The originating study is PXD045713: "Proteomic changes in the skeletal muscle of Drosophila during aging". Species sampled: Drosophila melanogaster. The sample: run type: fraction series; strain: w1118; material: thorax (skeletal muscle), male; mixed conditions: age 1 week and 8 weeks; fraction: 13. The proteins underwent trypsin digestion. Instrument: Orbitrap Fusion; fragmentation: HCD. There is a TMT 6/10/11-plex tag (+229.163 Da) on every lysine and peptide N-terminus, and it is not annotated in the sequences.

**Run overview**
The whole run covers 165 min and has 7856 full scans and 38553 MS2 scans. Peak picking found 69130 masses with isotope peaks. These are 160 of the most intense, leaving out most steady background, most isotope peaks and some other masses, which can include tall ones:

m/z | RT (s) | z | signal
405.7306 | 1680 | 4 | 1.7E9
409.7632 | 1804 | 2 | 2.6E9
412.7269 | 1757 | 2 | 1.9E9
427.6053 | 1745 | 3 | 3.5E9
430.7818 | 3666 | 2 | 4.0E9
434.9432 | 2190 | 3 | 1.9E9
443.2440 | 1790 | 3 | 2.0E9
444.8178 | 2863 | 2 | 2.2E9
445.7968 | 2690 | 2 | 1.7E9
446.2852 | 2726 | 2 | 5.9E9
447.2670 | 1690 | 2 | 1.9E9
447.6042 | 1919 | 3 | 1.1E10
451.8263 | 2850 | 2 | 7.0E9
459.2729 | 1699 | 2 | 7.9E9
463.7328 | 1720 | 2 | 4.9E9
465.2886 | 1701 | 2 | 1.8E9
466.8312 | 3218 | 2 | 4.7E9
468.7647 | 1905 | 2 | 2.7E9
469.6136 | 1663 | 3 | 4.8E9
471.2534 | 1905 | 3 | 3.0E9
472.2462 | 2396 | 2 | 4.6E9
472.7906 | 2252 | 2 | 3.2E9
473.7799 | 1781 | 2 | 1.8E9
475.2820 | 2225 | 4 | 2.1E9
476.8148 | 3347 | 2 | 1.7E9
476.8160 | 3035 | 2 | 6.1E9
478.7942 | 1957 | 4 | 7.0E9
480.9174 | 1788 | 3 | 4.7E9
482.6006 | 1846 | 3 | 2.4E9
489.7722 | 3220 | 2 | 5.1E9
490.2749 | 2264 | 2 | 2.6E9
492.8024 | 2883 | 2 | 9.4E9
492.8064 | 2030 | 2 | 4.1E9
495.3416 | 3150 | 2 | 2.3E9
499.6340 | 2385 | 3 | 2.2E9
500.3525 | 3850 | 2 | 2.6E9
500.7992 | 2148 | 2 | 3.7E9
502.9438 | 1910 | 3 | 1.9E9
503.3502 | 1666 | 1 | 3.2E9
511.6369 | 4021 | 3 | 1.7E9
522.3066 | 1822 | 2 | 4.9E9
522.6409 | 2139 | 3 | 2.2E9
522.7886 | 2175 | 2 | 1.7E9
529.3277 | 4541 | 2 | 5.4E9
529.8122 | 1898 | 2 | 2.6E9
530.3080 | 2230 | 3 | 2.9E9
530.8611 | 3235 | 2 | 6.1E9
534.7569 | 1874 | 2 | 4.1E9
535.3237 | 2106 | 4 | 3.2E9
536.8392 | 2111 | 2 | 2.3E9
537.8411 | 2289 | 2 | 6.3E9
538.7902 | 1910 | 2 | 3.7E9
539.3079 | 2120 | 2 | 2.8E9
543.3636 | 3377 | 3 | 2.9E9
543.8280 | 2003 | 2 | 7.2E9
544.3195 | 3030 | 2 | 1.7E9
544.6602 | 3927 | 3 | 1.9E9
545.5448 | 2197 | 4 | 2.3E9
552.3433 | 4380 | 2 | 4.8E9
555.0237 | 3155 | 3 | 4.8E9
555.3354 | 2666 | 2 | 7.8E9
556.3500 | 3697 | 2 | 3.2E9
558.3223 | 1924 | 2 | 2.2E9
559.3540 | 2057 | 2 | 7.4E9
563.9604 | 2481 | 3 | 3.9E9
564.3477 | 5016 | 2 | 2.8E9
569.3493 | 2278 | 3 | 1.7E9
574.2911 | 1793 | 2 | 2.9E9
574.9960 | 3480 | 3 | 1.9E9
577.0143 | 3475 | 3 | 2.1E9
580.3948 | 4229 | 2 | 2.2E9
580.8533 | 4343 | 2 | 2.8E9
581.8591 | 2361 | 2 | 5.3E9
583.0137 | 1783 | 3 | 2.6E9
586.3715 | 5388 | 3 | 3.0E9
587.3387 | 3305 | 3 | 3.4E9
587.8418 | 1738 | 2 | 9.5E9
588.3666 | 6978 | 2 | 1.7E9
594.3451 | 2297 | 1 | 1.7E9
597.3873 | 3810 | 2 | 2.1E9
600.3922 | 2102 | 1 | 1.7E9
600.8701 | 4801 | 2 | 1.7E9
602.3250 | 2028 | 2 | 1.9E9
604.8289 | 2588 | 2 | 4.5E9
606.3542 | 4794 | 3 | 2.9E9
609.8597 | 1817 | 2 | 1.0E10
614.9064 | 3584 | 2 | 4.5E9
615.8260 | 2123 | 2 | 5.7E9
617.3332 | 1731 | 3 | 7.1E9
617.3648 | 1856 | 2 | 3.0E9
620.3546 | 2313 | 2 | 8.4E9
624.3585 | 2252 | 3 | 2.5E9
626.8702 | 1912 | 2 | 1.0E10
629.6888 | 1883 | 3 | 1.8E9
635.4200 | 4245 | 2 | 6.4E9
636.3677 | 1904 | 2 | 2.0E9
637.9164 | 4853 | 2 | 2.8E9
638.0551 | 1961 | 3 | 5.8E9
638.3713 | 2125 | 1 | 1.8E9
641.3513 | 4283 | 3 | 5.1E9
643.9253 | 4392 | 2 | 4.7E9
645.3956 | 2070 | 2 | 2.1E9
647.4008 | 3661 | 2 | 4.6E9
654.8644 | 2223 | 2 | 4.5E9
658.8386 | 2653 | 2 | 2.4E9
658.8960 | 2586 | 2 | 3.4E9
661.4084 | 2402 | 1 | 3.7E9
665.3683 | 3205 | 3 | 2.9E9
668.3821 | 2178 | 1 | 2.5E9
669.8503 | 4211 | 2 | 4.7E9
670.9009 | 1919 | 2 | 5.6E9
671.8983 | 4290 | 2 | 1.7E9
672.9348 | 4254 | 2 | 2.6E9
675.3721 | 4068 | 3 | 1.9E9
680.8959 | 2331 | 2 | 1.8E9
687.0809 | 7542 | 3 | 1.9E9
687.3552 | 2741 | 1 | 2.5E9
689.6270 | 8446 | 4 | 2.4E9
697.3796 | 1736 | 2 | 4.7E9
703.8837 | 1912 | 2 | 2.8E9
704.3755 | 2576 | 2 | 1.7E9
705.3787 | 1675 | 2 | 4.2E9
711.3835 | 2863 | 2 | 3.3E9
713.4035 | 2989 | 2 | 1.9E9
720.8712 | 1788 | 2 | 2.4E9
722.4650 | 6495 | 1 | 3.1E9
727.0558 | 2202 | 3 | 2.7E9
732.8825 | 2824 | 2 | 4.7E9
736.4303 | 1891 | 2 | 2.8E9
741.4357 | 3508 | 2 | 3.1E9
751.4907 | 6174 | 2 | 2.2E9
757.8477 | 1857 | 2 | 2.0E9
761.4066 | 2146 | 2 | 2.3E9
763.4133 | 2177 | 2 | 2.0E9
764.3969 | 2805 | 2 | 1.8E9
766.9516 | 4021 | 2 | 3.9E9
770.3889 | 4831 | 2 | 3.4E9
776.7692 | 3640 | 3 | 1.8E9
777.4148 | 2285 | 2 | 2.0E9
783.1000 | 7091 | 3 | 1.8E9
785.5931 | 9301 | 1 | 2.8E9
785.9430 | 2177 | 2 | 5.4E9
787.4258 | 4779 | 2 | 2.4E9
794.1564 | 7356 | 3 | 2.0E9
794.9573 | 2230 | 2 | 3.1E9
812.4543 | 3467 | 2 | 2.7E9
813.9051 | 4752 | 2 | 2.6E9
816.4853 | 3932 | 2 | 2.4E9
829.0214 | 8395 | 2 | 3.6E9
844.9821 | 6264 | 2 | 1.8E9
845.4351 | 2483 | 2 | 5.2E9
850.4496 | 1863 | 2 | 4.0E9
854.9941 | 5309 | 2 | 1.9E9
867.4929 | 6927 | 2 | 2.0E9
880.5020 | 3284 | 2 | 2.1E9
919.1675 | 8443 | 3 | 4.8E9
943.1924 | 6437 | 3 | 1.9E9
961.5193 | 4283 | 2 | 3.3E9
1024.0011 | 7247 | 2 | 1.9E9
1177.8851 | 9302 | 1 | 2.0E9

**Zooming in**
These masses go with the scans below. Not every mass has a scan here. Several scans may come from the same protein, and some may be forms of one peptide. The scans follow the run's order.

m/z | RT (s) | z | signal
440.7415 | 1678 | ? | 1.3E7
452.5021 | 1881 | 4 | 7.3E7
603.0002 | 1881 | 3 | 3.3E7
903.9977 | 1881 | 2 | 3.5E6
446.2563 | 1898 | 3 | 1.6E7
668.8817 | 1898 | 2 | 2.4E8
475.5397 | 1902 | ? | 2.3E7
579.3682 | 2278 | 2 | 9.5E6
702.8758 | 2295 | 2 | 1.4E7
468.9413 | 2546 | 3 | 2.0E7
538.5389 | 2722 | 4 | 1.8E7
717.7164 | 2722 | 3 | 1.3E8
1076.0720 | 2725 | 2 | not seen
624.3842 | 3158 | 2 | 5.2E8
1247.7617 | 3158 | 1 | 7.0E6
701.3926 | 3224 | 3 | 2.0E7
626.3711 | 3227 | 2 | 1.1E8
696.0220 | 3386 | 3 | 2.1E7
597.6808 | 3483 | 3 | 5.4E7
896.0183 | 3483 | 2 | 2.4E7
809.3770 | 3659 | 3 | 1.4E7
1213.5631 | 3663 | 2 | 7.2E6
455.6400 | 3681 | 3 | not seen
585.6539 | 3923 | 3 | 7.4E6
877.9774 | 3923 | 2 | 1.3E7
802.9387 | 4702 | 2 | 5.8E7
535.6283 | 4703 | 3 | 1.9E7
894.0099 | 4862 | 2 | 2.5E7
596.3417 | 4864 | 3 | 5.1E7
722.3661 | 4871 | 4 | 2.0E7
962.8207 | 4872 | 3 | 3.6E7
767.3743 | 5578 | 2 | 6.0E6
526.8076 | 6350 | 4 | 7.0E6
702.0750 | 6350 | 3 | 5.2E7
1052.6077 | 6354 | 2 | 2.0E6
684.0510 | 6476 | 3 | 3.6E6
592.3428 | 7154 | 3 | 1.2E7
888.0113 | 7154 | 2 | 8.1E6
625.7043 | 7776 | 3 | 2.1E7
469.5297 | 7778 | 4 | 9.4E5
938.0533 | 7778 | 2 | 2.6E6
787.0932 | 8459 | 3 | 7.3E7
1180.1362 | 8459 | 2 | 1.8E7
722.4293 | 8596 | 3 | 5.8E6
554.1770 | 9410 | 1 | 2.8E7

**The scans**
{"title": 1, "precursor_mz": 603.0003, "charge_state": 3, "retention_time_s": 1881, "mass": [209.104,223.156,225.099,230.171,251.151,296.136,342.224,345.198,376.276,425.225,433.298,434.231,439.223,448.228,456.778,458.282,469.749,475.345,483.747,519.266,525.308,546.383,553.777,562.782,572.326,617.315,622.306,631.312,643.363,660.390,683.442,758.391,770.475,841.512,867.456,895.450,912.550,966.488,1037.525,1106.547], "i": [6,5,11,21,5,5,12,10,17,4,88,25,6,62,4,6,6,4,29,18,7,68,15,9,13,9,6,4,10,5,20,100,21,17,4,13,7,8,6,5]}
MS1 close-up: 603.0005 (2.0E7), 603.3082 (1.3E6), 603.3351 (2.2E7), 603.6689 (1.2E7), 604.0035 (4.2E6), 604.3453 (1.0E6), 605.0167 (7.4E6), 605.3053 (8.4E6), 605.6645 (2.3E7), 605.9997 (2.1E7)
Peptide: DLNADHAASHLGK 99%
From: NADH dehydrogenase (ubiquinone) complex I, assembly factor 6 homolog (sicily, Q9VYS5)
Explained peaks:
int HA 209.104
int HL-CO 223.156
int SH 225.099
intact tag 230.171
int HL 251.151
int ASH 296.136
y4++ 342.224
b1 345.198
y1 376.276
y2 433.298
b6-H2O++ 439.223
b6++ 448.228
y7++ 456.778
b2 458.282
b7++ 483.747
b8++ 519.266
y8++ 525.308
y3 546.383
b9-H2O++ 553.777
b9++ 562.782
b3 572.326
b10-H2O++ 622.306
b10++ 631.312
b4 643.363
y4 683.442
b5 758.391
y5 770.475
y6 841.512
a6 867.456
b6 895.450
y7 912.550
b7 966.488
b8 1037.525
b9-H2O 1106.547

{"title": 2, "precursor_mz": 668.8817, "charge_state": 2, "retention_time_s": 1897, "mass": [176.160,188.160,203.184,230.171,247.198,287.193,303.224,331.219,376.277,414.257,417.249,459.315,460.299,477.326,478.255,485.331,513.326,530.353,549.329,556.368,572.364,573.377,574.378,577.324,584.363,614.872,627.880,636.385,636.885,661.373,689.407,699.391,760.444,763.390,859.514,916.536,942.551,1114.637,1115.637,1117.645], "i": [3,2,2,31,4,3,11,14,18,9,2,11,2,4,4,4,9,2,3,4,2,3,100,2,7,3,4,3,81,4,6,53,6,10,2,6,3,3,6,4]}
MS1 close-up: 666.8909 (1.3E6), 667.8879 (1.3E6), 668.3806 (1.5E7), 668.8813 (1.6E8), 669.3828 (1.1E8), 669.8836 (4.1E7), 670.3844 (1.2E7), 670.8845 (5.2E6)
Peptide: TM(+15.99)VADPTK 99%
From: Peroxiredoxin 2 (Prx2, Q9V3P0)
Explained peaks:
intact tag 230.171
a1 303.224
b1 331.219
y1 376.277
b2-CH4SO 414.257
y2-H2O 459.315
y2-NH3 460.299
y2 477.326
b2 478.255
b3-CH4SO 513.326
a3 549.329
y3-H2O 556.368
y3 574.378
b3 577.324
b4-CH4SO 584.363
parent-CH4SO++ 636.885
y4 689.407
b5-CH4SO 699.391
y5 760.444
b5 763.390
y6 859.514
y7-CH4SO 942.551

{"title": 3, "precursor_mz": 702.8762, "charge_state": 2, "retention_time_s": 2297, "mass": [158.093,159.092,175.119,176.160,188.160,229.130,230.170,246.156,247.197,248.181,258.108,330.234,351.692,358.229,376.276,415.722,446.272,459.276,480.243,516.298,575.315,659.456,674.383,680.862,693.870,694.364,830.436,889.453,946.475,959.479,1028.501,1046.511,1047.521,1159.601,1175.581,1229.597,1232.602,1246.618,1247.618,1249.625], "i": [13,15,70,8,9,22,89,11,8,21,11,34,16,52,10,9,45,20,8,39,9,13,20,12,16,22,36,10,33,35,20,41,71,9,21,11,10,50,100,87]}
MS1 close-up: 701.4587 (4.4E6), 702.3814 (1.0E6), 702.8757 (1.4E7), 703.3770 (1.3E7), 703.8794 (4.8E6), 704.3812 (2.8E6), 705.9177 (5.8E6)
Peptide: QTGWQESIAR 99%
From: Uncharacterized protein, isoform C (CG1295, M9MRV7)
Explained peaks:
y1-NH3 158.093
Imm-W 159.092
y1 175.119
y2-NH3 229.130
intact tag 230.170
y2 246.156
int QE 258.108
a1 330.234
b1 358.229
y4 446.272
b2 459.276
b3 516.298
y5 575.315
parent-H2O++ 693.870
parent-NH3++ 694.364
b5 830.436
y7 889.453
y8 946.475
b6 959.479
b7-H2O 1028.501
b7 1046.511
y9 1047.521
b8 1159.601

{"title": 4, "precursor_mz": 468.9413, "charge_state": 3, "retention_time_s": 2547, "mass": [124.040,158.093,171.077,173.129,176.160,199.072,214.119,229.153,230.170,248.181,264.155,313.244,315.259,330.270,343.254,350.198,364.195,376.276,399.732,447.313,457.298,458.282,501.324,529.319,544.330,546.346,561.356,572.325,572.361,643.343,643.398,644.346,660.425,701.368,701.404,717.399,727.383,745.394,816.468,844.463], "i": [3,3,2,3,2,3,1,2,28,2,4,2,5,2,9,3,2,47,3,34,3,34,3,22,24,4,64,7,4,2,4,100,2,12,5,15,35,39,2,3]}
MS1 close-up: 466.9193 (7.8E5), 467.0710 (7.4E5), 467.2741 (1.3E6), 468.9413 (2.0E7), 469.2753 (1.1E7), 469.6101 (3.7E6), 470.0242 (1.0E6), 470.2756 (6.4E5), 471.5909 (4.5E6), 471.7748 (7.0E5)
Peptide: LDADTVNAK 99%
From: Ankyrin repeat domain-containing protein 49 (Ankrd49, Q9V3Y0)
Explained peaks:
int VN 214.119
intact tag 230.170
a1 315.259
b1 343.254
y1 376.276
y2 447.313
b2 458.282
a3 501.324
b3 529.319
y3-NH3 544.330
y3 561.356
y4-NH3 643.398
b4 644.346
y4 660.425
a5 717.399
b5-H2O 727.383
b5 745.394
a6 816.468
b6 844.463

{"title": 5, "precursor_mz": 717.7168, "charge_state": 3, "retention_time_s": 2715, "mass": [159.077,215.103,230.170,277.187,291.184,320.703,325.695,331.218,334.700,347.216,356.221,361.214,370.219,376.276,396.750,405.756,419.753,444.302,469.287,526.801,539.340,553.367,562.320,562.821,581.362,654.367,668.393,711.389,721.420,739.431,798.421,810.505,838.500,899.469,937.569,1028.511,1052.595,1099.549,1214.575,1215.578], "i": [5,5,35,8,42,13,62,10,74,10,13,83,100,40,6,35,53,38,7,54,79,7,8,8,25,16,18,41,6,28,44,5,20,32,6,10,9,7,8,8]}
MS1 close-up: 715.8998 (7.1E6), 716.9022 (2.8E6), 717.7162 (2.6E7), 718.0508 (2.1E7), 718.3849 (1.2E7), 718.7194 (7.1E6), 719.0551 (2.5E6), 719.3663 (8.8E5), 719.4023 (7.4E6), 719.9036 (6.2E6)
Peptide: TLHSAVVDAETSGDYK 99%
From: Annexin B10 (AnxB10, P22465)
Explained peaks:
int SA 159.077
int VD 215.103
intact tag 230.170
b3++ 291.184
b4-H2O++ 325.695
b1 331.218
b4++ 334.700
b5-H2O++ 361.214
b5++ 370.219
y1 376.276
b6++ 419.753
b2 444.302
b7++ 469.287
b8++ 526.801
y2 539.340
a3 553.367
b9++ 562.320
b9++ 13C 562.821
b3 581.362
y3 654.367
b4 668.393
y4 711.389
b5-H2O 721.420
b5 739.431
y5 798.421
a6 810.505
b6 838.500
y6 899.469
b7 937.569
y7 1028.511
b8 1052.595
y8 1099.549
y9 1214.575
y9 13C 1215.578

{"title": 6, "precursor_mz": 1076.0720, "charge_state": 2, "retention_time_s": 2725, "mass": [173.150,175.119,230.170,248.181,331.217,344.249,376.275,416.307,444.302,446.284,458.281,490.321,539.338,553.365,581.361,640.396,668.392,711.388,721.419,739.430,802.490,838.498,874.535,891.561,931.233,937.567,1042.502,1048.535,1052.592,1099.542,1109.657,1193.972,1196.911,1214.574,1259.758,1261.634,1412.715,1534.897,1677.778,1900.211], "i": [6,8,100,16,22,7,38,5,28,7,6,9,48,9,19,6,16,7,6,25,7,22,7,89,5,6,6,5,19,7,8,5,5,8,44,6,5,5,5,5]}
Same neutral mass as scan 5, at another charge and at about the same time. Recurring here: scan 5's b6, b7, b8, y1, y2, y4, y8 and y9.
Peptide: TLHSAVVDAETSGDYK 99%
From: Annexin B10 (AnxB10, P22465)
Explained peaks:
intact tag 230.170
b1 331.217
y1 376.275
a2 416.307
b2 444.302
y2 539.338
a3 553.365
b3 581.361
a4 640.396
b4 668.392
y4 711.388
b5-H2O 721.419
b5 739.430
b6 838.498
b7 937.567
b8 1052.592
y8 1099.542
y9 1214.574
y11 1412.715

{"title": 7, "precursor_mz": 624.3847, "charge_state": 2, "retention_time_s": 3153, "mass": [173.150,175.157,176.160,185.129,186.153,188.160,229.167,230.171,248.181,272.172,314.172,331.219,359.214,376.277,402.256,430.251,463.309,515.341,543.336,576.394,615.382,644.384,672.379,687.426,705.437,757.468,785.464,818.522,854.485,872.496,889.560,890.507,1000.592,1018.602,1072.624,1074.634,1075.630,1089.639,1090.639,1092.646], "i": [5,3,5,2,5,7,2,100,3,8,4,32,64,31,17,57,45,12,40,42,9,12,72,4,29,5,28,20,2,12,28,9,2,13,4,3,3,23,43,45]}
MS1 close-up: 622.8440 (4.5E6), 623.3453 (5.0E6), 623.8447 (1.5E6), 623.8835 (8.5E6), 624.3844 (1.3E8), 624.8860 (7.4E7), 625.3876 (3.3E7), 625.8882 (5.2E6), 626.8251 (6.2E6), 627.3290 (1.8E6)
Peptide: EALELSK 99%
From: ATPase family AAA domain-containing protein 3A homolog (bor, Q9VEX6)
Explained peaks:
int AL 185.129
intact tag 230.171
int ALE 314.172
a1 331.219
b1 359.214
y1 376.277
a2 402.256
b2 430.251
y2 463.309
a3 515.341
b3 543.336
y3 576.394
parent-H2O++ 615.382
a4 644.384
b4 672.379
y4-H2O 687.426
y4 705.437
a5 757.468
b5 785.464
y5 818.522
b6-H2O 854.485
b6 872.496
y6 889.560

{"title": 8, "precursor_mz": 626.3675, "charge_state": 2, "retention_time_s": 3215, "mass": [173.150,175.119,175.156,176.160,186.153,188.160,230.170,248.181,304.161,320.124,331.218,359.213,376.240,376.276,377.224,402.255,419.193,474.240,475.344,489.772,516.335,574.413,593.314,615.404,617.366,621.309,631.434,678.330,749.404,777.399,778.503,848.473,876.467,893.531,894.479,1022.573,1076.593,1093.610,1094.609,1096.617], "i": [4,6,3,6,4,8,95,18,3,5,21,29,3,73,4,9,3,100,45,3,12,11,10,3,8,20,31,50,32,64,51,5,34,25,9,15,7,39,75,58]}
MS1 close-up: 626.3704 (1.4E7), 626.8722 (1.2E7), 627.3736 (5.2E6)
Peptide: EDFGVVK 90%
From: Alpha-tubulin N-acetyltransferase 1 (Atat, Q9VSY4)
Explained peaks:
intact tag 230.170
int DFG 320.124
a1 331.218
b1 359.213
y1 376.276
int DFGV 419.193
b2 474.240
y2 475.344
y3 574.413
a3 593.314
parent-H2O++ 617.366
b3 621.309
y4 631.434
b4 678.330
a5 749.404
b5 777.399
y5 778.503
a6 848.473
b6 876.467
y6 893.531

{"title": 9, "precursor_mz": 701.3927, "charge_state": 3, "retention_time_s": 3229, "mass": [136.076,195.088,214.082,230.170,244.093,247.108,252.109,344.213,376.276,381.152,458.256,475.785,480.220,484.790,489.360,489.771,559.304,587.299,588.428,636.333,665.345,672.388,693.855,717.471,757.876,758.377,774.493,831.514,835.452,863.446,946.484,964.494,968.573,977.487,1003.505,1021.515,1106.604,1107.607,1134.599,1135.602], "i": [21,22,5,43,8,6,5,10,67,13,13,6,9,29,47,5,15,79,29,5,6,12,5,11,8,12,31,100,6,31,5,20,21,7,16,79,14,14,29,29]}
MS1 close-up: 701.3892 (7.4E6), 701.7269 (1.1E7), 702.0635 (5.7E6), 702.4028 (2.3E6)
Peptide: NNEIYTGIHGGEVIK 99%
From: Adipocyte plasma membrane-associated protein Hemomucin (Hmu, Q9VB46)
Explained peaks:
Imm-Y 136.076
int HG 195.088
intact tag 230.170
int NE 244.093
int HGG 252.109
b1 344.213
y1 376.276
int HGGE 381.152
b2 458.256
y7-H2O++ 475.785
y7++ 484.790
y2 489.360
a3 559.304
b3 587.299
y3 588.428
b9++ 636.333
y4 717.471
b12++ 757.876
b12++ 13C 758.377
y5 774.493
y6 831.514
a5 835.452
b5 863.446
b6-H2O 946.484
b6 964.494
y7 968.573
b7-H2O 1003.505
b7 1021.515
a8 1106.604
a8 13C 1107.607
b8 1134.599
b8 13C 1135.602

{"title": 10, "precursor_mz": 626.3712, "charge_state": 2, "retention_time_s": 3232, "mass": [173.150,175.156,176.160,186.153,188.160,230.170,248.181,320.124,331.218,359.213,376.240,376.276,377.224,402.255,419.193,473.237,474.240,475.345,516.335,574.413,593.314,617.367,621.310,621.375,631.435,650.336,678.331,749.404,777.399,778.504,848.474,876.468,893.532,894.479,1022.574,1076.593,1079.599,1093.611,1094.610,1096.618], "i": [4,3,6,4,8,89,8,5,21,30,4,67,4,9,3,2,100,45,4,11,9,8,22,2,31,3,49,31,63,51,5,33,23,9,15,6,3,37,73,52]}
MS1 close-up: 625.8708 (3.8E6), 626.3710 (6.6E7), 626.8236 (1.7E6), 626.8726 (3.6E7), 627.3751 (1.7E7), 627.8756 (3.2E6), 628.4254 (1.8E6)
Same precursor as scan 8 and at about the same time. Shared peaks include that scan's b5, b6, y1, y2, y3, y4, y5 and y6.
Peptide: EDFGVVK 99%
From: Alpha-tubulin N-acetyltransferase 1 (Atat, Q9VSY4)
Explained peaks:
intact tag 230.170
int DFG 320.124
a1 331.218
b1 359.213
y1 376.276
int DFGV 419.193
b2 474.240
y2 475.345
y3 574.413
a3 593.314
parent-H2O++ 617.367
b3 621.310
y4 631.435
a4 650.336
b4 678.331
a5 749.404
b5 777.399
y5 778.504
a6 848.474
b6 876.468
y6 893.532

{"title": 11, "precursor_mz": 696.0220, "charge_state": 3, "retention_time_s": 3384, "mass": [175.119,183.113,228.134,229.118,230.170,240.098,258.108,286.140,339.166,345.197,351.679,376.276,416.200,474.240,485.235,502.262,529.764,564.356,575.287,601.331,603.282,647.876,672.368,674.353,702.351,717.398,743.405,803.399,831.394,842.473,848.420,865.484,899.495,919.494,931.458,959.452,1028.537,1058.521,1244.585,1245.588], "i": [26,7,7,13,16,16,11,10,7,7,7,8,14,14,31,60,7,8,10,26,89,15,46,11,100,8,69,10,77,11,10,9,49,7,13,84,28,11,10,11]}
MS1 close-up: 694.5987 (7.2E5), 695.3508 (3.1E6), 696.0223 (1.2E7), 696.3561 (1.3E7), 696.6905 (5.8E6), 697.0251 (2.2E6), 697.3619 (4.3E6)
Peptide: DEEVEQVEGVAAVPTER 99%
From: Leucine-rich PPR motif-containing protein, mitochondrial (bsf, Q9VJ86)
Explained peaks:
y1 175.119
int QV 228.134
int EV 229.118
intact tag 230.170
int EQ-H2O 240.098
int EQ 258.108
int VEG 286.140
b1 345.197
b2 474.240
y4-NH3 485.235
y4 502.262
a3 575.287
y5 601.331
b3 603.282
y6 672.368
a4 674.353
b4 702.351
y7 743.405
a5 803.399
b5 831.394
y8 842.473
y9 899.495
a6 931.458
b6 959.452
y10 1028.537
b7 1058.521
b9 1244.585
b9 13C 1245.588

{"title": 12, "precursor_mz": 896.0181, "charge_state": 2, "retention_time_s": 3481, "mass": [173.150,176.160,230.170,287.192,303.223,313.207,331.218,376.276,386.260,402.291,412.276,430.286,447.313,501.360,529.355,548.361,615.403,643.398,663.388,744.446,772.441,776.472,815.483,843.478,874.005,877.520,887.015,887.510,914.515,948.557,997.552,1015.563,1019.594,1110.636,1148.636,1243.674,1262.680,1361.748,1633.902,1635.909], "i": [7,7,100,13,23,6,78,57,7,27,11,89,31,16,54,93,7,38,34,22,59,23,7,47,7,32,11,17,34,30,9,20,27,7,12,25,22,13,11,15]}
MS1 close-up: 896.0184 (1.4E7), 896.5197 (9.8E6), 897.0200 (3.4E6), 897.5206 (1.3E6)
Peptide: TVVNEAATLDTAK 99%
From: Tryptophan--tRNA ligase, mitochondrial (TrpRS-m, Q9VVL8)
Explained peaks:
intact tag 230.170
a1 303.223
b1 331.218
y1 376.276
a2 402.291
b2-H2O 412.276
b2 430.286
y2 447.313
a3 501.360
b3 529.355
y3 548.361
a4 615.403
b4 643.398
y4 663.388
a5 744.446
b5 772.441
y5 776.472
a6 815.483
b6 843.478
y6 877.520
parent-H2O++ 887.015
parent-NH3++ 887.510
b7 914.515
y7 948.557
b8-H2O 997.552
b8 1015.563
y8 1019.594
b9-H2O 1110.636
y9 1148.636
b10 1243.674
y10 1262.680
y11 1361.748

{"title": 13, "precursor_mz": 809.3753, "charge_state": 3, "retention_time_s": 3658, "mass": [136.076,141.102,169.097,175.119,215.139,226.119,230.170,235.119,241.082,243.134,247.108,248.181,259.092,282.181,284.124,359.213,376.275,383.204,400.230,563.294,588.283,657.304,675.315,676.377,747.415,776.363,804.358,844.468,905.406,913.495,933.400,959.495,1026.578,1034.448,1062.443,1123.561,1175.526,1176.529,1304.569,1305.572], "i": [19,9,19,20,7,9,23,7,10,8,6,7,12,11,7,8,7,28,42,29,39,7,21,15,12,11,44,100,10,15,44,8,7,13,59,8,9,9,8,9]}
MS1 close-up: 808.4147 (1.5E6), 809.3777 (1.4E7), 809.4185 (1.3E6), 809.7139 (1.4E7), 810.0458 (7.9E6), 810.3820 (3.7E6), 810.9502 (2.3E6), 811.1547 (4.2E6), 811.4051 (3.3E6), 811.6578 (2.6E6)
Peptide: ENDSEEELEYDPALYPQR 99%
From: LD07162p (vig, Q9V426)
Explained peaks:
Imm-Y 136.076
int PA-CO 141.102
int PA 169.097
y1 175.119
int EL-CO 215.139
int PQ 226.119
intact tag 230.170
int EE-H2O 241.082
int EL 243.134
int EE 259.092
int PAL 282.181
int DPA 284.124
b1 359.213
y3-NH3 383.204
y3 400.230
y4 563.294
b3 588.283
b4-H2O 657.304
b4 675.315
y5 676.377
y6 747.415
a5 776.363
b5 804.358
y7 844.468
a6 905.406
b6 933.400
y8 959.495
a7 1034.448
b7 1062.443
b8 1175.526
b8 13C 1176.529
b9 1304.569
b9 13C 1305.572

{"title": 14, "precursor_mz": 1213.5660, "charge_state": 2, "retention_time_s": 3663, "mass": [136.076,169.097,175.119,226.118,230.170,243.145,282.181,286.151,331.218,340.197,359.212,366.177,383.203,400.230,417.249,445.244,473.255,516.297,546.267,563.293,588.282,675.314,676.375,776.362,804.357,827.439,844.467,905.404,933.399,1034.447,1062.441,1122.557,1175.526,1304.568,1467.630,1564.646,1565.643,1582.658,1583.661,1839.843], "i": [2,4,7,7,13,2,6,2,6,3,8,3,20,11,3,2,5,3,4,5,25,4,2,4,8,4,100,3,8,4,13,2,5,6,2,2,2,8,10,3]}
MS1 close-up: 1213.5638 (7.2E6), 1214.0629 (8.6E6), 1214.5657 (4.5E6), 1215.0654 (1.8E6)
Same neutral mass as scan 13, at another charge and at about the same time. The peaks in common include that scan's b7, b8, b9, y1, y3, y4, y5 and y7.
Peptide: ENDSEEELEYDPALYPQR 99%
From: LD07162p (vig, Q9V426)
Explained peaks:
Imm-Y 136.076
int PA 169.097
y1 175.119
int PQ 226.118
intact tag 230.170
int PAL 282.181
y2-NH3 286.151
a1 331.218
b1 359.212
y3-NH3 383.203
y3 400.230
int PALY 445.244
b2 473.255
y4-NH3 546.267
y4 563.293
b3 588.282
b4 675.314
y5 676.375
a5 776.362
b5 804.357
y7-NH3 827.439
y7 844.467
a6 905.404
b6 933.399
a7 1034.447
b7 1062.441
y9 1122.557
b8 1175.526
b9 1304.568
b10 1467.630
b11-H2O 1564.646
b11-NH3 1565.643
b11 1582.658
b11 13C 1583.661

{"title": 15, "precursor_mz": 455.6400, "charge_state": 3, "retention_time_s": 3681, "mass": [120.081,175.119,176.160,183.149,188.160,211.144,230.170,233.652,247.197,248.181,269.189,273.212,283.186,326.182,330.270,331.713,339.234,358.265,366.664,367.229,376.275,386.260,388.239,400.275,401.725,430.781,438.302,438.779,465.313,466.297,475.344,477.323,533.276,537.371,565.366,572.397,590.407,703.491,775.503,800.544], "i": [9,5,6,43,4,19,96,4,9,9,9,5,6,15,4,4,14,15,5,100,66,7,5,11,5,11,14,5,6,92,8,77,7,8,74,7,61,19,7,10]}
Peptide: HVVPLLTK 99%
From: Vacuolar protein sorting-associated protein 18 homolog (dor, Q24314)
Explained peaks:
int PL-CO 183.149
int PL 211.144
intact tag 230.170
b2++ 233.652
b3++ 283.186
b4++ 331.713
a1 339.234
y1-H2O 358.265
b1 367.229
y1 376.275
a2 438.302
b2 466.297
y2 477.323
a3 537.371
b3 565.366
y3-H2O 572.397
y3 590.407
y4 703.491
b5 775.503
y5 800.544

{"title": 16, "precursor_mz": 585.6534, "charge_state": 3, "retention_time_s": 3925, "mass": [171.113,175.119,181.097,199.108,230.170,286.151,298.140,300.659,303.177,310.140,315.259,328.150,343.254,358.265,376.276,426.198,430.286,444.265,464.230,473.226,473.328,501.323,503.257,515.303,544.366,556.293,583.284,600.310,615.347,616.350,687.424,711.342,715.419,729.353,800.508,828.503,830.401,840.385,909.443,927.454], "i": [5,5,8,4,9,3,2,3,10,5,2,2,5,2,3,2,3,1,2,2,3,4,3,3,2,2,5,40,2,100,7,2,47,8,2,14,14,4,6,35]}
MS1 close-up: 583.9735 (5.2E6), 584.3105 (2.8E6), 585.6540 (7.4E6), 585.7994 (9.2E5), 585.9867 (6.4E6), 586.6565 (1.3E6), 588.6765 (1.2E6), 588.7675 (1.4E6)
Peptide: LSADVLPTEPAEQR 99%
From: IP12781p (Dmel\CG9452, Q9VW01)
Explained peaks:
int PT-CO 171.113
y1 175.119
int PT-H2O 181.097
int PT 199.108
intact tag 230.170
y2-NH3 286.151
int EPA 298.140
y5++ 300.659
y2 303.177
int PTE-H2O 310.140
a1 315.259
int PTE 328.150
b1 343.254
int PAEQ 426.198
b2 430.286
y8++ 464.230
a3 473.328
b3 501.323
y4 503.257
y5-NH3 583.284
y5 600.310
b4 616.350
a5 687.424
y6-H2O 711.342
b5 715.419
y6 729.353
a6 800.508
b6 828.503
y7 830.401
y8-H2O 909.443
y8 927.454

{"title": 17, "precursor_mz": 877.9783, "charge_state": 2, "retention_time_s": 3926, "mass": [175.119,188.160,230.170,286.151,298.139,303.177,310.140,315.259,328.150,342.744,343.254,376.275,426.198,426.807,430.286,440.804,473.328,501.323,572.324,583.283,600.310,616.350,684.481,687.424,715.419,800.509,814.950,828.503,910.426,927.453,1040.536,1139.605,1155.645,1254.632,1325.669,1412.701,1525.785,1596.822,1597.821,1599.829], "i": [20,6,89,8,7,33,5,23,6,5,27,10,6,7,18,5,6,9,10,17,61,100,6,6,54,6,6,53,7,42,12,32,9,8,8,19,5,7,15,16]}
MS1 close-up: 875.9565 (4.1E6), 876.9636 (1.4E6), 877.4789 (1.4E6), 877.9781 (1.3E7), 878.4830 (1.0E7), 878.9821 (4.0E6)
Same neutral mass as scan 16, in a different charge state and at about the same time. Recurring here: that scan's b3, b4, b5, b6, y1, y2, y5 and y8.
Peptide: LSADVLPTEPAEQR 99%
From: IP12781p (Dmel\CG9452, Q9VW01)
Explained peaks:
y1 175.119
intact tag 230.170
y2-NH3 286.151
int EPA 298.139
y2 303.177
int PTE-H2O 310.140
a1 315.259
int PTE 328.150
b1 343.254
int PAEQ 426.198
b2 430.286
a3 473.328
b3 501.323
y5-NH3 583.283
y5 600.310
b4 616.350
a5 687.424
b5 715.419
a6 800.509
b6 828.503
y8-NH3 910.426
y8 927.453
y9 1040.536
y10 1139.605
b9 1155.645
y11 1254.632
y12 1325.669
y13 1412.701

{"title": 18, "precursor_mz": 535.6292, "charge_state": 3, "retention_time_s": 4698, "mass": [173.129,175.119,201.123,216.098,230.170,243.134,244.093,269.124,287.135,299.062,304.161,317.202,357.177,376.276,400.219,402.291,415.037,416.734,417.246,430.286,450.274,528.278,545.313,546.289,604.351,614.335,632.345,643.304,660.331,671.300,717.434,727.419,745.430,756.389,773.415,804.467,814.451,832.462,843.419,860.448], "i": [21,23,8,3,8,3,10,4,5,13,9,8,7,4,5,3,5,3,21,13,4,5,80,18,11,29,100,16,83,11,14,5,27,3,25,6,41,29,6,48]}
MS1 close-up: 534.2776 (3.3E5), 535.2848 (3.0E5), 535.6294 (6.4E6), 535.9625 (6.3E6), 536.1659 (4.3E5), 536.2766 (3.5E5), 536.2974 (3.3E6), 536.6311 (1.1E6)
Peptide: SLDSLSINELER 99%
From: Leucine-rich PPR motif-containing protein, mitochondrial (bsf, Q9VJ86)
Explained peaks:
int SL-CO 173.129
y1 175.119
int SL 201.123
int NE-CO 216.098
intact tag 230.170
int EL 243.134
int NE 244.093
y2-NH3 287.135
y2 304.161
b1 317.202
int INE 357.177
y3-NH3 400.219
a2 402.291
y3 417.246
b2 430.286
y4-H2O 528.278
b3 545.313
y4 546.289
a4 604.351
b4-H2O 614.335
b4 632.345
y5-NH3 643.304
y5 660.331
a5 717.434
b5-H2O 727.419
b5 745.430
y6-NH3 756.389
y6 773.415
a6 804.467
b6-H2O 814.451
b6 832.462
y7-NH3 843.419
y7 860.448

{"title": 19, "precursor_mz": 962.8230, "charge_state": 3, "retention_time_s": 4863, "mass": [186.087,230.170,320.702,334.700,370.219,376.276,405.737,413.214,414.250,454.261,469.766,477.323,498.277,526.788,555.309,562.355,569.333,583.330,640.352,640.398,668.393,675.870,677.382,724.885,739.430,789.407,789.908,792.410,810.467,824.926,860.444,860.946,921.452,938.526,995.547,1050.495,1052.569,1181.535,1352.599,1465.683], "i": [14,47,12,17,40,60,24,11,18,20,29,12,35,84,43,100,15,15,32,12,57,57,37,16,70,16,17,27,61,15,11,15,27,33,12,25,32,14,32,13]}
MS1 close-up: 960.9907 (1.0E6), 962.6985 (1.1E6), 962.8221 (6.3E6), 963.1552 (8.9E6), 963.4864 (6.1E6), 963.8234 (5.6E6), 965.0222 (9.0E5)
Peptide: SHTIAAQGGINAALGNMEEDDWK 99%
From: Succinate dehydrogenase [ubiquinone] flavoprotein subunit, mitochondrial (SdhA, Q94523)
Explained peaks:
int QG 186.087
intact tag 230.170
b4++ 334.700
b5++ 370.219
y1 376.276
b6++ 405.737
b2 454.261
b7++ 469.766
b8++ 498.277
b9++ 526.788
b3 555.309
y2 562.355
b10++ 583.330
b11++ 640.352
a4 640.398
b4 668.393
b12++ 675.870
y3 677.382
b5 739.430
y4 792.410
b6 810.467
y5 921.452
b7 938.526
b8 995.547
y6 1050.495
b9 1052.569
y7 1181.535
y9 1352.599
y10 1465.683

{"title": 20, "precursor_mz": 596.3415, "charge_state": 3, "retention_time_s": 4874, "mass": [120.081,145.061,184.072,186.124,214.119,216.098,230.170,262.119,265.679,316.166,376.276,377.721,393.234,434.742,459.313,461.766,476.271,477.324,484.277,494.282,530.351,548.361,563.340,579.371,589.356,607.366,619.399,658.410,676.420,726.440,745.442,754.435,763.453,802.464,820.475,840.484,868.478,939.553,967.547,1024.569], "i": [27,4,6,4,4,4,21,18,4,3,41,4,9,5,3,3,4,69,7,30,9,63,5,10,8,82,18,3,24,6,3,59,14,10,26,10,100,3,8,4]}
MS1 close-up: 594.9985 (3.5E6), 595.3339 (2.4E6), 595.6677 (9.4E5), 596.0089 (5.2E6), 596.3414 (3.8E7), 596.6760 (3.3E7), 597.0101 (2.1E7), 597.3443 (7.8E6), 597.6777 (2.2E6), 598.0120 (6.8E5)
Peptide: YTIFNVGSGAATK 99%
From: Translocon-associated protein subunit beta (SsRbeta, Q9VUZ0)
Explained peaks:
Imm-F 120.081
int GS 145.061
int NV-CO 186.124
int NV 214.119
int SGA 216.098
intact tag 230.170
int FN 262.119
y3-H2O++ 265.679
y1 376.276
b1 393.234
y2-H2O 459.313
b2-H2O 476.271
y2 477.324
b2 494.282
y3-H2O 530.351
y3 548.361
a3 579.371
b3-H2O 589.356
b3 607.366
y4 619.399
y5-H2O 658.410
y5 676.420
a4 726.440
y6-H2O 745.442
b4 754.435
y6 763.453
y7-H2O 802.464
y7 820.475
a5 840.484
b5 868.478
a6 939.553
b6 967.547
b7 1024.569

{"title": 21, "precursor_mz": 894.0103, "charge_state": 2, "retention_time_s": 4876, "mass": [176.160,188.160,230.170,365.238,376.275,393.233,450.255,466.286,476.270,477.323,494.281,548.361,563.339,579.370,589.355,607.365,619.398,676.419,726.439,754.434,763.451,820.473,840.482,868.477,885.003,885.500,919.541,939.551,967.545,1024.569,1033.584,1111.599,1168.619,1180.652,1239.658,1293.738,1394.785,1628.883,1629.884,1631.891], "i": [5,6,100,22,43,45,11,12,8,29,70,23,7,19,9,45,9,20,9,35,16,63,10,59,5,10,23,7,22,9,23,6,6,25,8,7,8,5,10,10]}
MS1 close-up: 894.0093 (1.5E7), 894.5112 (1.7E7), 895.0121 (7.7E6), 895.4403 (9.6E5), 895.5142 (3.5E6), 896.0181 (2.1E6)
The same neutral mass as scan 20, at another charge and at about the same time. Recurring here: that scan's b7, y1, y2, y3, y4, y5, y6 and y7.
Peptide: YTIFNVGSGAATK 99%
From: Translocon-associated protein subunit beta (SsRbeta, Q9VUZ0)
Explained peaks:
intact tag 230.170
a1 365.238
y1 376.275
b1 393.233
a2 466.286
b2-H2O 476.270
y2 477.323
b2 494.281
y3 548.361
a3 579.370
b3-H2O 589.355
b3 607.365
y4 619.398
y5 676.419
a4 726.439
b4 754.434
y6 763.451
y7 820.473
a5 840.482
b5 868.477
parent-H2O++ 885.003
parent-NH3++ 885.500
y8 919.541
a6 939.551
b6 967.545
b7 1024.569
y9 1033.584
b8 1111.599
b9 1168.619
y10 1180.652
b10 1239.658
y11 1293.738
y12 1394.785

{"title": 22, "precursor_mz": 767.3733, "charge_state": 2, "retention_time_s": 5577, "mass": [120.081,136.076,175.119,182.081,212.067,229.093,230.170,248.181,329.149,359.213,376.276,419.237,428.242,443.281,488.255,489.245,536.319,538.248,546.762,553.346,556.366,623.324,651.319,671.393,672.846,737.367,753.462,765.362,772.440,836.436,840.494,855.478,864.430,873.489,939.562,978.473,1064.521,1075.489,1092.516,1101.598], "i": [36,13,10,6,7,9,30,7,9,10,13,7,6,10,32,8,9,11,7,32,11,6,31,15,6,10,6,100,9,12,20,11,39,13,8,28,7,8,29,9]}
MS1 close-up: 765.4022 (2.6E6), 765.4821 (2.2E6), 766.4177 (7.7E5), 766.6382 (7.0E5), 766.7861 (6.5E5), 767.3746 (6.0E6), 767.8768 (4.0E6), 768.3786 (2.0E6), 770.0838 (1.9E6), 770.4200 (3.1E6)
Peptide: EEYNVNNLFY 99%
From: Venom allergen-1 (Ag5r, Q24234)
Explained peaks:
Imm-F 120.081
Imm-Y 136.076
y1 182.081
int NN 229.093
intact tag 230.170
y2 329.149
b1 359.213
b2 488.255
int NNLF 489.245
a3 623.324
b3 651.319
a4 737.367
b4 765.362
a5 836.436
b5 864.430
b6 978.473
a7 1064.521
b7-NH3 1075.489
b7 1092.516

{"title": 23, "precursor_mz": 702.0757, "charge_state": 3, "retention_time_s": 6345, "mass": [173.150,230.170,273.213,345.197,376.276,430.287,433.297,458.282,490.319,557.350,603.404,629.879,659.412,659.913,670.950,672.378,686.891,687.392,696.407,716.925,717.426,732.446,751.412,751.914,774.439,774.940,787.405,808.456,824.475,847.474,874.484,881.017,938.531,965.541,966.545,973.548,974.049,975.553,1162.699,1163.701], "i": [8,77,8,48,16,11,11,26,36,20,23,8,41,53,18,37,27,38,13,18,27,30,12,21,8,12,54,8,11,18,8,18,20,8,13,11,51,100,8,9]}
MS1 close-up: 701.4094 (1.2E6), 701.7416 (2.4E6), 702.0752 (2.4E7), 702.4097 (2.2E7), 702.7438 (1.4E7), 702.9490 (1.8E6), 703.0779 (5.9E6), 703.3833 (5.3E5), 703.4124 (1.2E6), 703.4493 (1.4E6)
Peptide: DLVDDLKDELGGK 99%
From: Annexin B10 (AnxB10, P22465)
Explained peaks:
intact tag 230.170
b1 345.197
y1 376.276
a2 430.287
y2 433.297
b2 458.282
y3 490.319
b3 557.350
y4 603.404
y8++ 659.412
y8++ 13C 659.913
b4 672.378
b8++ 686.891
b8++ 13C 687.392
parent-NH3+++ 696.407
y9++ 716.925
y9++ 13C 717.426
y5 732.446
b9++ 751.412
y10++ 774.439
y10++ 13C 774.940
b5 787.405
y6 847.474

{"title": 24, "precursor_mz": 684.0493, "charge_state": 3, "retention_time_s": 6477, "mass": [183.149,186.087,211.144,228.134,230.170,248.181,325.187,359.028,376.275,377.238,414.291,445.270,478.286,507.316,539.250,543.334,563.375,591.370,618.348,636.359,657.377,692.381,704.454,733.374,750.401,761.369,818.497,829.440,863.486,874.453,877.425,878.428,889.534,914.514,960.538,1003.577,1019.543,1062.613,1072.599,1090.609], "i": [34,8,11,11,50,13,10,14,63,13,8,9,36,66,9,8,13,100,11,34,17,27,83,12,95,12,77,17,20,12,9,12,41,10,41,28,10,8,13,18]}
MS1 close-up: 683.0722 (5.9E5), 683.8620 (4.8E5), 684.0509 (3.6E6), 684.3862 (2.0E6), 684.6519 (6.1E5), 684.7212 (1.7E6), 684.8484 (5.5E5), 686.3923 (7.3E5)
Peptide: FTLLNANSPINEMK 99%
From: LD29171p (Sec71, Q9VJW1)
Explained peaks:
int PI-CO 183.149
int NA 186.087
int PI 211.144
int LN 228.134
intact tag 230.170
int PIN 325.187
y1 376.275
b1 377.238
b2 478.286
y2 507.316
a3 563.375
b3 591.370
y3-H2O 618.348
y3 636.359
b4 704.454
y4-NH3 733.374
y4 750.401
b5 818.497
y5 863.486
b6 889.534
y6 960.538
b7 1003.577
a8 1062.613
b8-H2O 1072.599
b8 1090.609

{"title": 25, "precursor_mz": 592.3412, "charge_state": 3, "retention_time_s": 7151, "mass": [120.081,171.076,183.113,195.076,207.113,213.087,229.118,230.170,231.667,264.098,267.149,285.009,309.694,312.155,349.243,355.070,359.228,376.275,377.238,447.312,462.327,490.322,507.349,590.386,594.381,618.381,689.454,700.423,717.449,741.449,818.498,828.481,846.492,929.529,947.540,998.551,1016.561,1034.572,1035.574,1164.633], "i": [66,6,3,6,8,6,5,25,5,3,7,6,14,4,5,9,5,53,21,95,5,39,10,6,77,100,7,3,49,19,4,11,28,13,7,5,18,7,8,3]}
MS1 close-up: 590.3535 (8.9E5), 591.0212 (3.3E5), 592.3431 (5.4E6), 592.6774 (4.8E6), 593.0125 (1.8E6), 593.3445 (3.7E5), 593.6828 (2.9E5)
Peptide: FIQVETSFFAK 99%
From: Alpha-mannosidase (CG9468-RA, T2GG67)
Explained peaks:
Imm-F 120.081
int VE 229.118
intact tag 230.170
a1 349.243
y1 376.275
b1 377.238
y2 447.312
a2 462.327
b2 490.322
a3 590.386
y3 594.381
b3 618.381
a4 689.454
b4-NH3 700.423
b4 717.449
y4 741.449
a5 818.498
y5 828.481
b5 846.492
y6 929.529
b6 947.540
b7-H2O 1016.561
b7 1034.572
b7 13C 1035.574

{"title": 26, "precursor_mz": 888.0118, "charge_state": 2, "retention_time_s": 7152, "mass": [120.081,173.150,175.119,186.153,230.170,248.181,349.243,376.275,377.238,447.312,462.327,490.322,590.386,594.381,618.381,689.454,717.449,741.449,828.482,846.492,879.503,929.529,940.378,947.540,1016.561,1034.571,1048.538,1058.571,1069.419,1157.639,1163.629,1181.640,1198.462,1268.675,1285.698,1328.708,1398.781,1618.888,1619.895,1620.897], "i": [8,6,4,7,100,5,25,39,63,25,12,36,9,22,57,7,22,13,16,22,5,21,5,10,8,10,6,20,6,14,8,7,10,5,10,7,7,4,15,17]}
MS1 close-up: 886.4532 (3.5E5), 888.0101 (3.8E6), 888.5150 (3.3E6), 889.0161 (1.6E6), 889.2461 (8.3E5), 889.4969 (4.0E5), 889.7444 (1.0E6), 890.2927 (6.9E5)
The same neutral mass as scan 25, in a different charge state and at about the same time. Recurring here: that scan's b6, b7, y1, y2, y3, y4, y5 and y6.
Peptide: FIQVETSFFAK 99%
From: Alpha-mannosidase (CG9468-RA, T2GG67)
Explained peaks:
Imm-F 120.081
intact tag 230.170
a1 349.243
y1 376.275
b1 377.238
y2 447.312
a2 462.327
b2 490.322
a3 590.386
y3 594.381
b3 618.381
a4 689.454
b4 717.449
y4 741.449
y5 828.482
b5 846.492
parent-NH3++ 879.503
y6 929.529
b6 947.540
b7-H2O 1016.561
b7 1034.571
y7 1058.571
y8 1157.639
b8-H2O 1163.629
b8 1181.640
y9-NH3 1268.675
y9 1285.698
b9 1328.708
y10 1398.781

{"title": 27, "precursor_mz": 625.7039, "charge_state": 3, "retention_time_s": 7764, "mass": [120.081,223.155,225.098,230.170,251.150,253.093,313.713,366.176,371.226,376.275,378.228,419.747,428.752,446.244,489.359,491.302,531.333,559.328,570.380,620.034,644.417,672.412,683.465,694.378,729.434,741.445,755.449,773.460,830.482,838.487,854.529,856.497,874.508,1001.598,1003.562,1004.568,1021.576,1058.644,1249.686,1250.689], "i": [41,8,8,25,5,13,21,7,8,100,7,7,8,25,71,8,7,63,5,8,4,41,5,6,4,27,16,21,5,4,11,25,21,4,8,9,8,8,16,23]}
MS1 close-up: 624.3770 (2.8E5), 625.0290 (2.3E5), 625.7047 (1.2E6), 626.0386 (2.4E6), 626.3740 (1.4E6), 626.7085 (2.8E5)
Peptide: SELITTFLDHIK 99%
From: Cullin-2 (Cul2, Q9V9R2)
Explained peaks:
Imm-F 120.081
int HI-CO 223.155
int DH-CO 225.098
intact tag 230.170
int HI 251.150
int DH 253.093
y3++ 313.713
int LDH 366.176
y4++ 371.226
y1 376.275
b2 446.244
y2 489.359
a3 531.333
b3 559.328
parent-NH3+++ 620.034
a4 644.417
b4 672.412
y4 741.445
b5-H2O 755.449
b5 773.460
y5 854.529
b6-H2O 856.497
b6 874.508
y6 1001.598
b7-H2O 1003.562
b7-H2O 13C 1004.568
b7 1021.576
b9 1249.686
b9 13C 1250.689

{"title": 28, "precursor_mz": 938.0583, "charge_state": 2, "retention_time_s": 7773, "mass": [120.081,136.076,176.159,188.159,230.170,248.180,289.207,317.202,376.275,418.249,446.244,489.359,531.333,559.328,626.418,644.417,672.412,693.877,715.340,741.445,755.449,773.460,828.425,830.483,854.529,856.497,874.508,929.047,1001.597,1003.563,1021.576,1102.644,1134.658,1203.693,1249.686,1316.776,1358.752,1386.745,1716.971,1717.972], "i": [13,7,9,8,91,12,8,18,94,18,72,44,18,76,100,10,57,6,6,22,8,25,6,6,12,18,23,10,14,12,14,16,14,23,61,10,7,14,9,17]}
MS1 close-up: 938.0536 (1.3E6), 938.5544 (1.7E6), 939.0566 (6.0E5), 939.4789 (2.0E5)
The same neutral mass as scan 27, in a different charge state and at about the same time. The peaks in common include that scan's b6, b7, b9, y1, y2, y4, y5 and y6.
Peptide: SELITTFLDHIK 99%
From: Cullin-2 (Cul2, Q9V9R2)
Explained peaks:
Imm-F 120.081
intact tag 230.170
a1 289.207
b1 317.202
y1 376.275
a2 418.249
b2 446.244
y2 489.359
a3 531.333
b3 559.328
y3 626.418
a4 644.417
b4 672.412
b10++ 693.877
y4 741.445
b5-H2O 755.449
b5 773.460
y5 854.529
b6-H2O 856.497
b6 874.508
parent-H2O++ 929.047
y6 1001.597
b7-H2O 1003.563
b7 1021.576
y7 1102.644
b8 1134.658
y8 1203.693
b9 1249.686
y9 1316.776
a10 1358.752
b10 1386.745

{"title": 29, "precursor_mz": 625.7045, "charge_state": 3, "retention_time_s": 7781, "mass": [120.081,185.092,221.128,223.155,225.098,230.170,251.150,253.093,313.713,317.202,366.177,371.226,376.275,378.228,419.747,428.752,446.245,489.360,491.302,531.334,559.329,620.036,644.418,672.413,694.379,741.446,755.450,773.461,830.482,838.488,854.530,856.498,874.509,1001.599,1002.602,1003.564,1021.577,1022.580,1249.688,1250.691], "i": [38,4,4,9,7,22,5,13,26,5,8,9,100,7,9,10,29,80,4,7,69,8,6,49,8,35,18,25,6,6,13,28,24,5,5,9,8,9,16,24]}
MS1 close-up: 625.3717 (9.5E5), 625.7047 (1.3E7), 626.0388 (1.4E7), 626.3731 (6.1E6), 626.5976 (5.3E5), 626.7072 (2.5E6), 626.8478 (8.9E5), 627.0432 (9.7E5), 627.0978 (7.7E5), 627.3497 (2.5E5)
The same precursor as scan 27 and at about the same time. The peaks in common include scan 27's b9, y1, y2, y3++, y4, y4++, y5 and y6.
Peptide: SELITTFLDHIK 99%
From: Cullin-2 (Cul2, Q9V9R2)
Explained peaks:
Imm-F 120.081
int HI-CO 223.155
int DH-CO 225.098
intact tag 230.170
int HI 251.150
int DH 253.093
y3++ 313.713
b1 317.202
int LDH 366.177
y4++ 371.226
y1 376.275
b2 446.245
y2 489.360
a3 531.334
b3 559.329
parent-NH3+++ 620.036
a4 644.418
b4 672.413
y4 741.446
b5-H2O 755.450
b5 773.461
y5 854.530
b6-H2O 856.498
b6 874.509
y6 1001.599
y6 13C 1002.602
b7-H2O 1003.564
b7 1021.577
b7 13C 1022.580
b9 1249.688
b9 13C 1250.691

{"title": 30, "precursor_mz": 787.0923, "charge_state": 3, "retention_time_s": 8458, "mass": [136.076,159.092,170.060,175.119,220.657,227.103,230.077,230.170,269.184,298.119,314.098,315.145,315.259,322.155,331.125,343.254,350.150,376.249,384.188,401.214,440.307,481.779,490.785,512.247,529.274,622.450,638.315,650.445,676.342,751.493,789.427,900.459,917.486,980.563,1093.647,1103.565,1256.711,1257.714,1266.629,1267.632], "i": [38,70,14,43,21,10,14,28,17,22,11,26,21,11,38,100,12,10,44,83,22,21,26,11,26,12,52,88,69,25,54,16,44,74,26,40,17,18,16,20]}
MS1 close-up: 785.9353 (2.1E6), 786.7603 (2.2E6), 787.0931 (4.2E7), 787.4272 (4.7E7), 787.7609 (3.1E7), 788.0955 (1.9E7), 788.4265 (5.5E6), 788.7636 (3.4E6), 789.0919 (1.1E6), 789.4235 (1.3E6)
Peptide: LPPLTNDLYWQIFQPER 99%
From: Uncharacterized protein, isoform D (Dmel\CG31974, M9PDQ9)
Explained peaks:
Imm-Y 136.076
Imm-W 159.092
y1 175.119
int PE 227.103
int ND 230.077
intact tag 230.170
int WQ 315.145
a1 315.259
int YW-CO 322.155
int TND 331.125
b1 343.254
int YW 350.150
y3-NH3 384.188
y3 401.214
b2 440.307
y4-NH3 512.247
y4 529.274
a4 622.450
int PPLTND 638.315
b4 650.445
y5 676.342
b5 751.493
y6 789.427
y7-NH3 900.459
y7 917.486
b7 980.563
b8 1093.647
y8 1103.565
b9 1256.711
b9 13C 1257.714
y9 1266.629
y9 13C 1267.632

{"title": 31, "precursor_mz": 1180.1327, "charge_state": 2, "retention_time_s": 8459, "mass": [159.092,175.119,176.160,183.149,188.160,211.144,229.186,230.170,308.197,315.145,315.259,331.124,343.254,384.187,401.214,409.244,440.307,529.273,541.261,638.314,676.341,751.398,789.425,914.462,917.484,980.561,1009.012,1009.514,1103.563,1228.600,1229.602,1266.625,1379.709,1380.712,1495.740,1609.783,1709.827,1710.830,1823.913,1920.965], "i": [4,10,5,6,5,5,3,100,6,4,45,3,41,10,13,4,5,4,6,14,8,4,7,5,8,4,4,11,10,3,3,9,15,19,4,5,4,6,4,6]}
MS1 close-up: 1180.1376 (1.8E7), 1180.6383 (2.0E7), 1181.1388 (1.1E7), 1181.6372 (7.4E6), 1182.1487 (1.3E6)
Same neutral mass as scan 30, at another charge and at about the same time. Shared peaks include that scan's y1, y3, y4, y5, y6, y7, y8 and y9.
Peptide: LPPLTNDLYWQIFQPER 99%
From: Uncharacterized protein, isoform D (Dmel\CG31974, M9PDQ9)
Explained peaks:
Imm-W 159.092
y1 175.119
int PL-CO 183.149
int PL 211.144
intact tag 230.170
int PPL 308.197
int WQ 315.145
a1 315.259
int TND 331.124
b1 343.254
y3-NH3 384.187
y3 401.214
int PPLT 409.244
b2 440.307
y4 529.273
int PLTND 541.261
int PPLTND 638.314
y5 676.341
y6 789.425
y7 917.484
b7 980.561
y16++ 1009.012
y8 1103.563
y9 1266.625
y10 1379.709
y10 13C 1380.712
y13 1709.827
y13 13C 1710.830

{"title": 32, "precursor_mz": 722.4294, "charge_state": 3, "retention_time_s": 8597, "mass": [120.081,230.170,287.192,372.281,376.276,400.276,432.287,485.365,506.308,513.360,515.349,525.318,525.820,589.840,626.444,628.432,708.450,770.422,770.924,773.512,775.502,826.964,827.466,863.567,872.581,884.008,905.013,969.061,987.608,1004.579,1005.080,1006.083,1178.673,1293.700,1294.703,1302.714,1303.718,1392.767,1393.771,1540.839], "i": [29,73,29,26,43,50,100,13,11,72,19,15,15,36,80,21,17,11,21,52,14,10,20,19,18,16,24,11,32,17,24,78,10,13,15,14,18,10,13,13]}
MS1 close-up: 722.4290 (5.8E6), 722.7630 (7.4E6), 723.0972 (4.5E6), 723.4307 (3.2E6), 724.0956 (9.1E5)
Peptide: GLLLFVDEADAFLRK 99%
From: ATPase family AAA domain-containing protein 3A homolog (bor, Q9VEX6)
Explained peaks:
Imm-F 120.081
intact tag 230.170
b1 287.192
a2 372.281
y1 376.276
b2 400.276
y5++ 432.287
a3 485.365
b3 513.360
y2-NH3 515.349
y7++ 525.318
y7++ 13C 525.820
y8++ 589.840
b4 626.444
y3-NH3 628.432
y11++ 770.422
b5 773.512
y4-NH3 775.502
y12++ 826.964
y12++ 13C 827.466
y5 863.567
b6 872.581
b7 987.608
y8 1178.673
y9 1293.700
y9 13C 1294.703
b10 1302.714
b10 13C 1303.718
y10 1392.767
y10 13C 1393.771

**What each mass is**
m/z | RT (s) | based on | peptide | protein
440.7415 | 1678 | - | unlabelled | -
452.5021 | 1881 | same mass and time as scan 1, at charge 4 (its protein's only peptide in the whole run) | DLNADHAASHLGK | sicily (rests on one peptide)
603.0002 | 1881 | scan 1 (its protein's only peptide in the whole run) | DLNADHAASHLGK | sicily (rests on one peptide)
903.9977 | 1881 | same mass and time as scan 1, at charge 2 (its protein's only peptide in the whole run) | DLNADHAASHLGK | sicily (rests on one peptide)
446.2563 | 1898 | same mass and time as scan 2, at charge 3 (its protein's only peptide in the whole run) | TM(+15.99)VADPTK | Prx2 (rests on one peptide)
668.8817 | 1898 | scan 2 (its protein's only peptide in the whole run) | TM(+15.99)VADPTK | Prx2 (rests on one peptide)
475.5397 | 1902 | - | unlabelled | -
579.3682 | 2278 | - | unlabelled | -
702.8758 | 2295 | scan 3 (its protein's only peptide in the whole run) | QTGWQESIAR | Uncharacterized protein, isoform C (M9MRV7) (rests on one peptide)
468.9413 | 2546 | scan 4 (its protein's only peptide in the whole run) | LDADTVNAK | Ankrd49 (rests on one peptide)
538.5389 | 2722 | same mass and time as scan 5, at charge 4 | TLHSAVVDAETSGDYK | AnxB10
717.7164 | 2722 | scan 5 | TLHSAVVDAETSGDYK | AnxB10
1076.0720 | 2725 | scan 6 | TLHSAVVDAETSGDYK | AnxB10
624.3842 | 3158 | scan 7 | EALELSK | bor
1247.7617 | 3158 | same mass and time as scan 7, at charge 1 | EALELSK | bor
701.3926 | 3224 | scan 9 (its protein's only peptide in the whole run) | NNEIYTGIHGGEVIK | Hmu (rests on one peptide)
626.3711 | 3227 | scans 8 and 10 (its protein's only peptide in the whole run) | EDFGVVK | Atat (rests on one peptide)
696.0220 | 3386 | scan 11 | DEEVEQVEGVAAVPTER | bsf
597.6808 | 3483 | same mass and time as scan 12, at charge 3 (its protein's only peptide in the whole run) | TVVNEAATLDTAK | TrpRS-m (rests on one peptide)
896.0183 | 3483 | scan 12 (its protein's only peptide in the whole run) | TVVNEAATLDTAK | TrpRS-m (rests on one peptide)
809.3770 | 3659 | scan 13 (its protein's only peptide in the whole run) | ENDSEEELEYDPALYPQR | vig (rests on one peptide)
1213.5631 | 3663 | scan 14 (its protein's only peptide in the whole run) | ENDSEEELEYDPALYPQR | vig (rests on one peptide)
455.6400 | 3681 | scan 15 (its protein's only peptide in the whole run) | HVVPLLTK | dor (rests on one peptide)
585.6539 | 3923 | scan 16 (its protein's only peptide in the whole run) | LSADVLPTEPAEQR | IP12781p (Q9VW01) (rests on one peptide)
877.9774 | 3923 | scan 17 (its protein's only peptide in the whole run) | LSADVLPTEPAEQR | IP12781p (Q9VW01) (rests on one peptide)
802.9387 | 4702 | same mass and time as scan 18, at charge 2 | SLDSLSINELER | bsf
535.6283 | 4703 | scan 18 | SLDSLSINELER | bsf
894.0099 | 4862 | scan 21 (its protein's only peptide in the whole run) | YTIFNVGSGAATK | SsRbeta (rests on one peptide)
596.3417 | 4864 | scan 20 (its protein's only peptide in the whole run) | YTIFNVGSGAATK | SsRbeta (rests on one peptide)
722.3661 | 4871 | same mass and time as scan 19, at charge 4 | SHTIAAQGGINAALGNMEEDDWK | SdhA
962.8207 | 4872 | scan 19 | SHTIAAQGGINAALGNMEEDDWK | SdhA
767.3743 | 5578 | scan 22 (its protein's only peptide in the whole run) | EEYNVNNLFY | Ag5r (rests on one peptide)
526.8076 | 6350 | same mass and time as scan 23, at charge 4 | DLVDDLKDELGGK | AnxB10
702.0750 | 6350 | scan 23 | DLVDDLKDELGGK | AnxB10
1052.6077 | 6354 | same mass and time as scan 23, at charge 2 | DLVDDLKDELGGK | AnxB10
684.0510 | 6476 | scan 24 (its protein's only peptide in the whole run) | FTLLNANSPINEMK | Sec71 (rests on one peptide)
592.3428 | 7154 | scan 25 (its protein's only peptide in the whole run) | FIQVETSFFAK | Alpha-mannosidase (T2GG67) (rests on one peptide)
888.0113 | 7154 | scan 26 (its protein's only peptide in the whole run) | FIQVETSFFAK | Alpha-mannosidase (T2GG67) (rests on one peptide)
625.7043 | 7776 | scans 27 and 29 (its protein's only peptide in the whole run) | SELITTFLDHIK | Cul2 (rests on one peptide)
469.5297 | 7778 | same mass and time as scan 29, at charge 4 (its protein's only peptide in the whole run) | SELITTFLDHIK | Cul2 (rests on one peptide)
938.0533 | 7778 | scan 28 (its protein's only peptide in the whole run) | SELITTFLDHIK | Cul2 (rests on one peptide)
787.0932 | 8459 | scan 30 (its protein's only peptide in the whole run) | LPPLTNDLYWQIFQPER | Uncharacterized protein, isoform D (M9PDQ9) (rests on one peptide)
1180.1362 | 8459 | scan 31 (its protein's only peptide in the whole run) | LPPLTNDLYWQIFQPER | Uncharacterized protein, isoform D (M9PDQ9) (rests on one peptide)
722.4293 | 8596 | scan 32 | GLLLFVDEADAFLRK | bor
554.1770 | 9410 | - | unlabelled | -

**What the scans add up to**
- Scans 5, 6 and 23: 2 peptides of Annexin B10 (AnxB10, P22465). These scans cover residues 64-76 and 296-311 of its 321 residues.
- Scans 7 and 32: 2 peptides of ATPase family AAA domain-containing protein 3A homolog (bor, Q9VEX6). These scans cover residues 79-85 and 411-425 of its 604 residues.
- Scans 11 and 18: 2 peptides of Leucine-rich PPR motif-containing protein, mitochondrial (bsf, Q9VJ86). These scans cover residues 552-568 and 651-662 of its 1412 residues.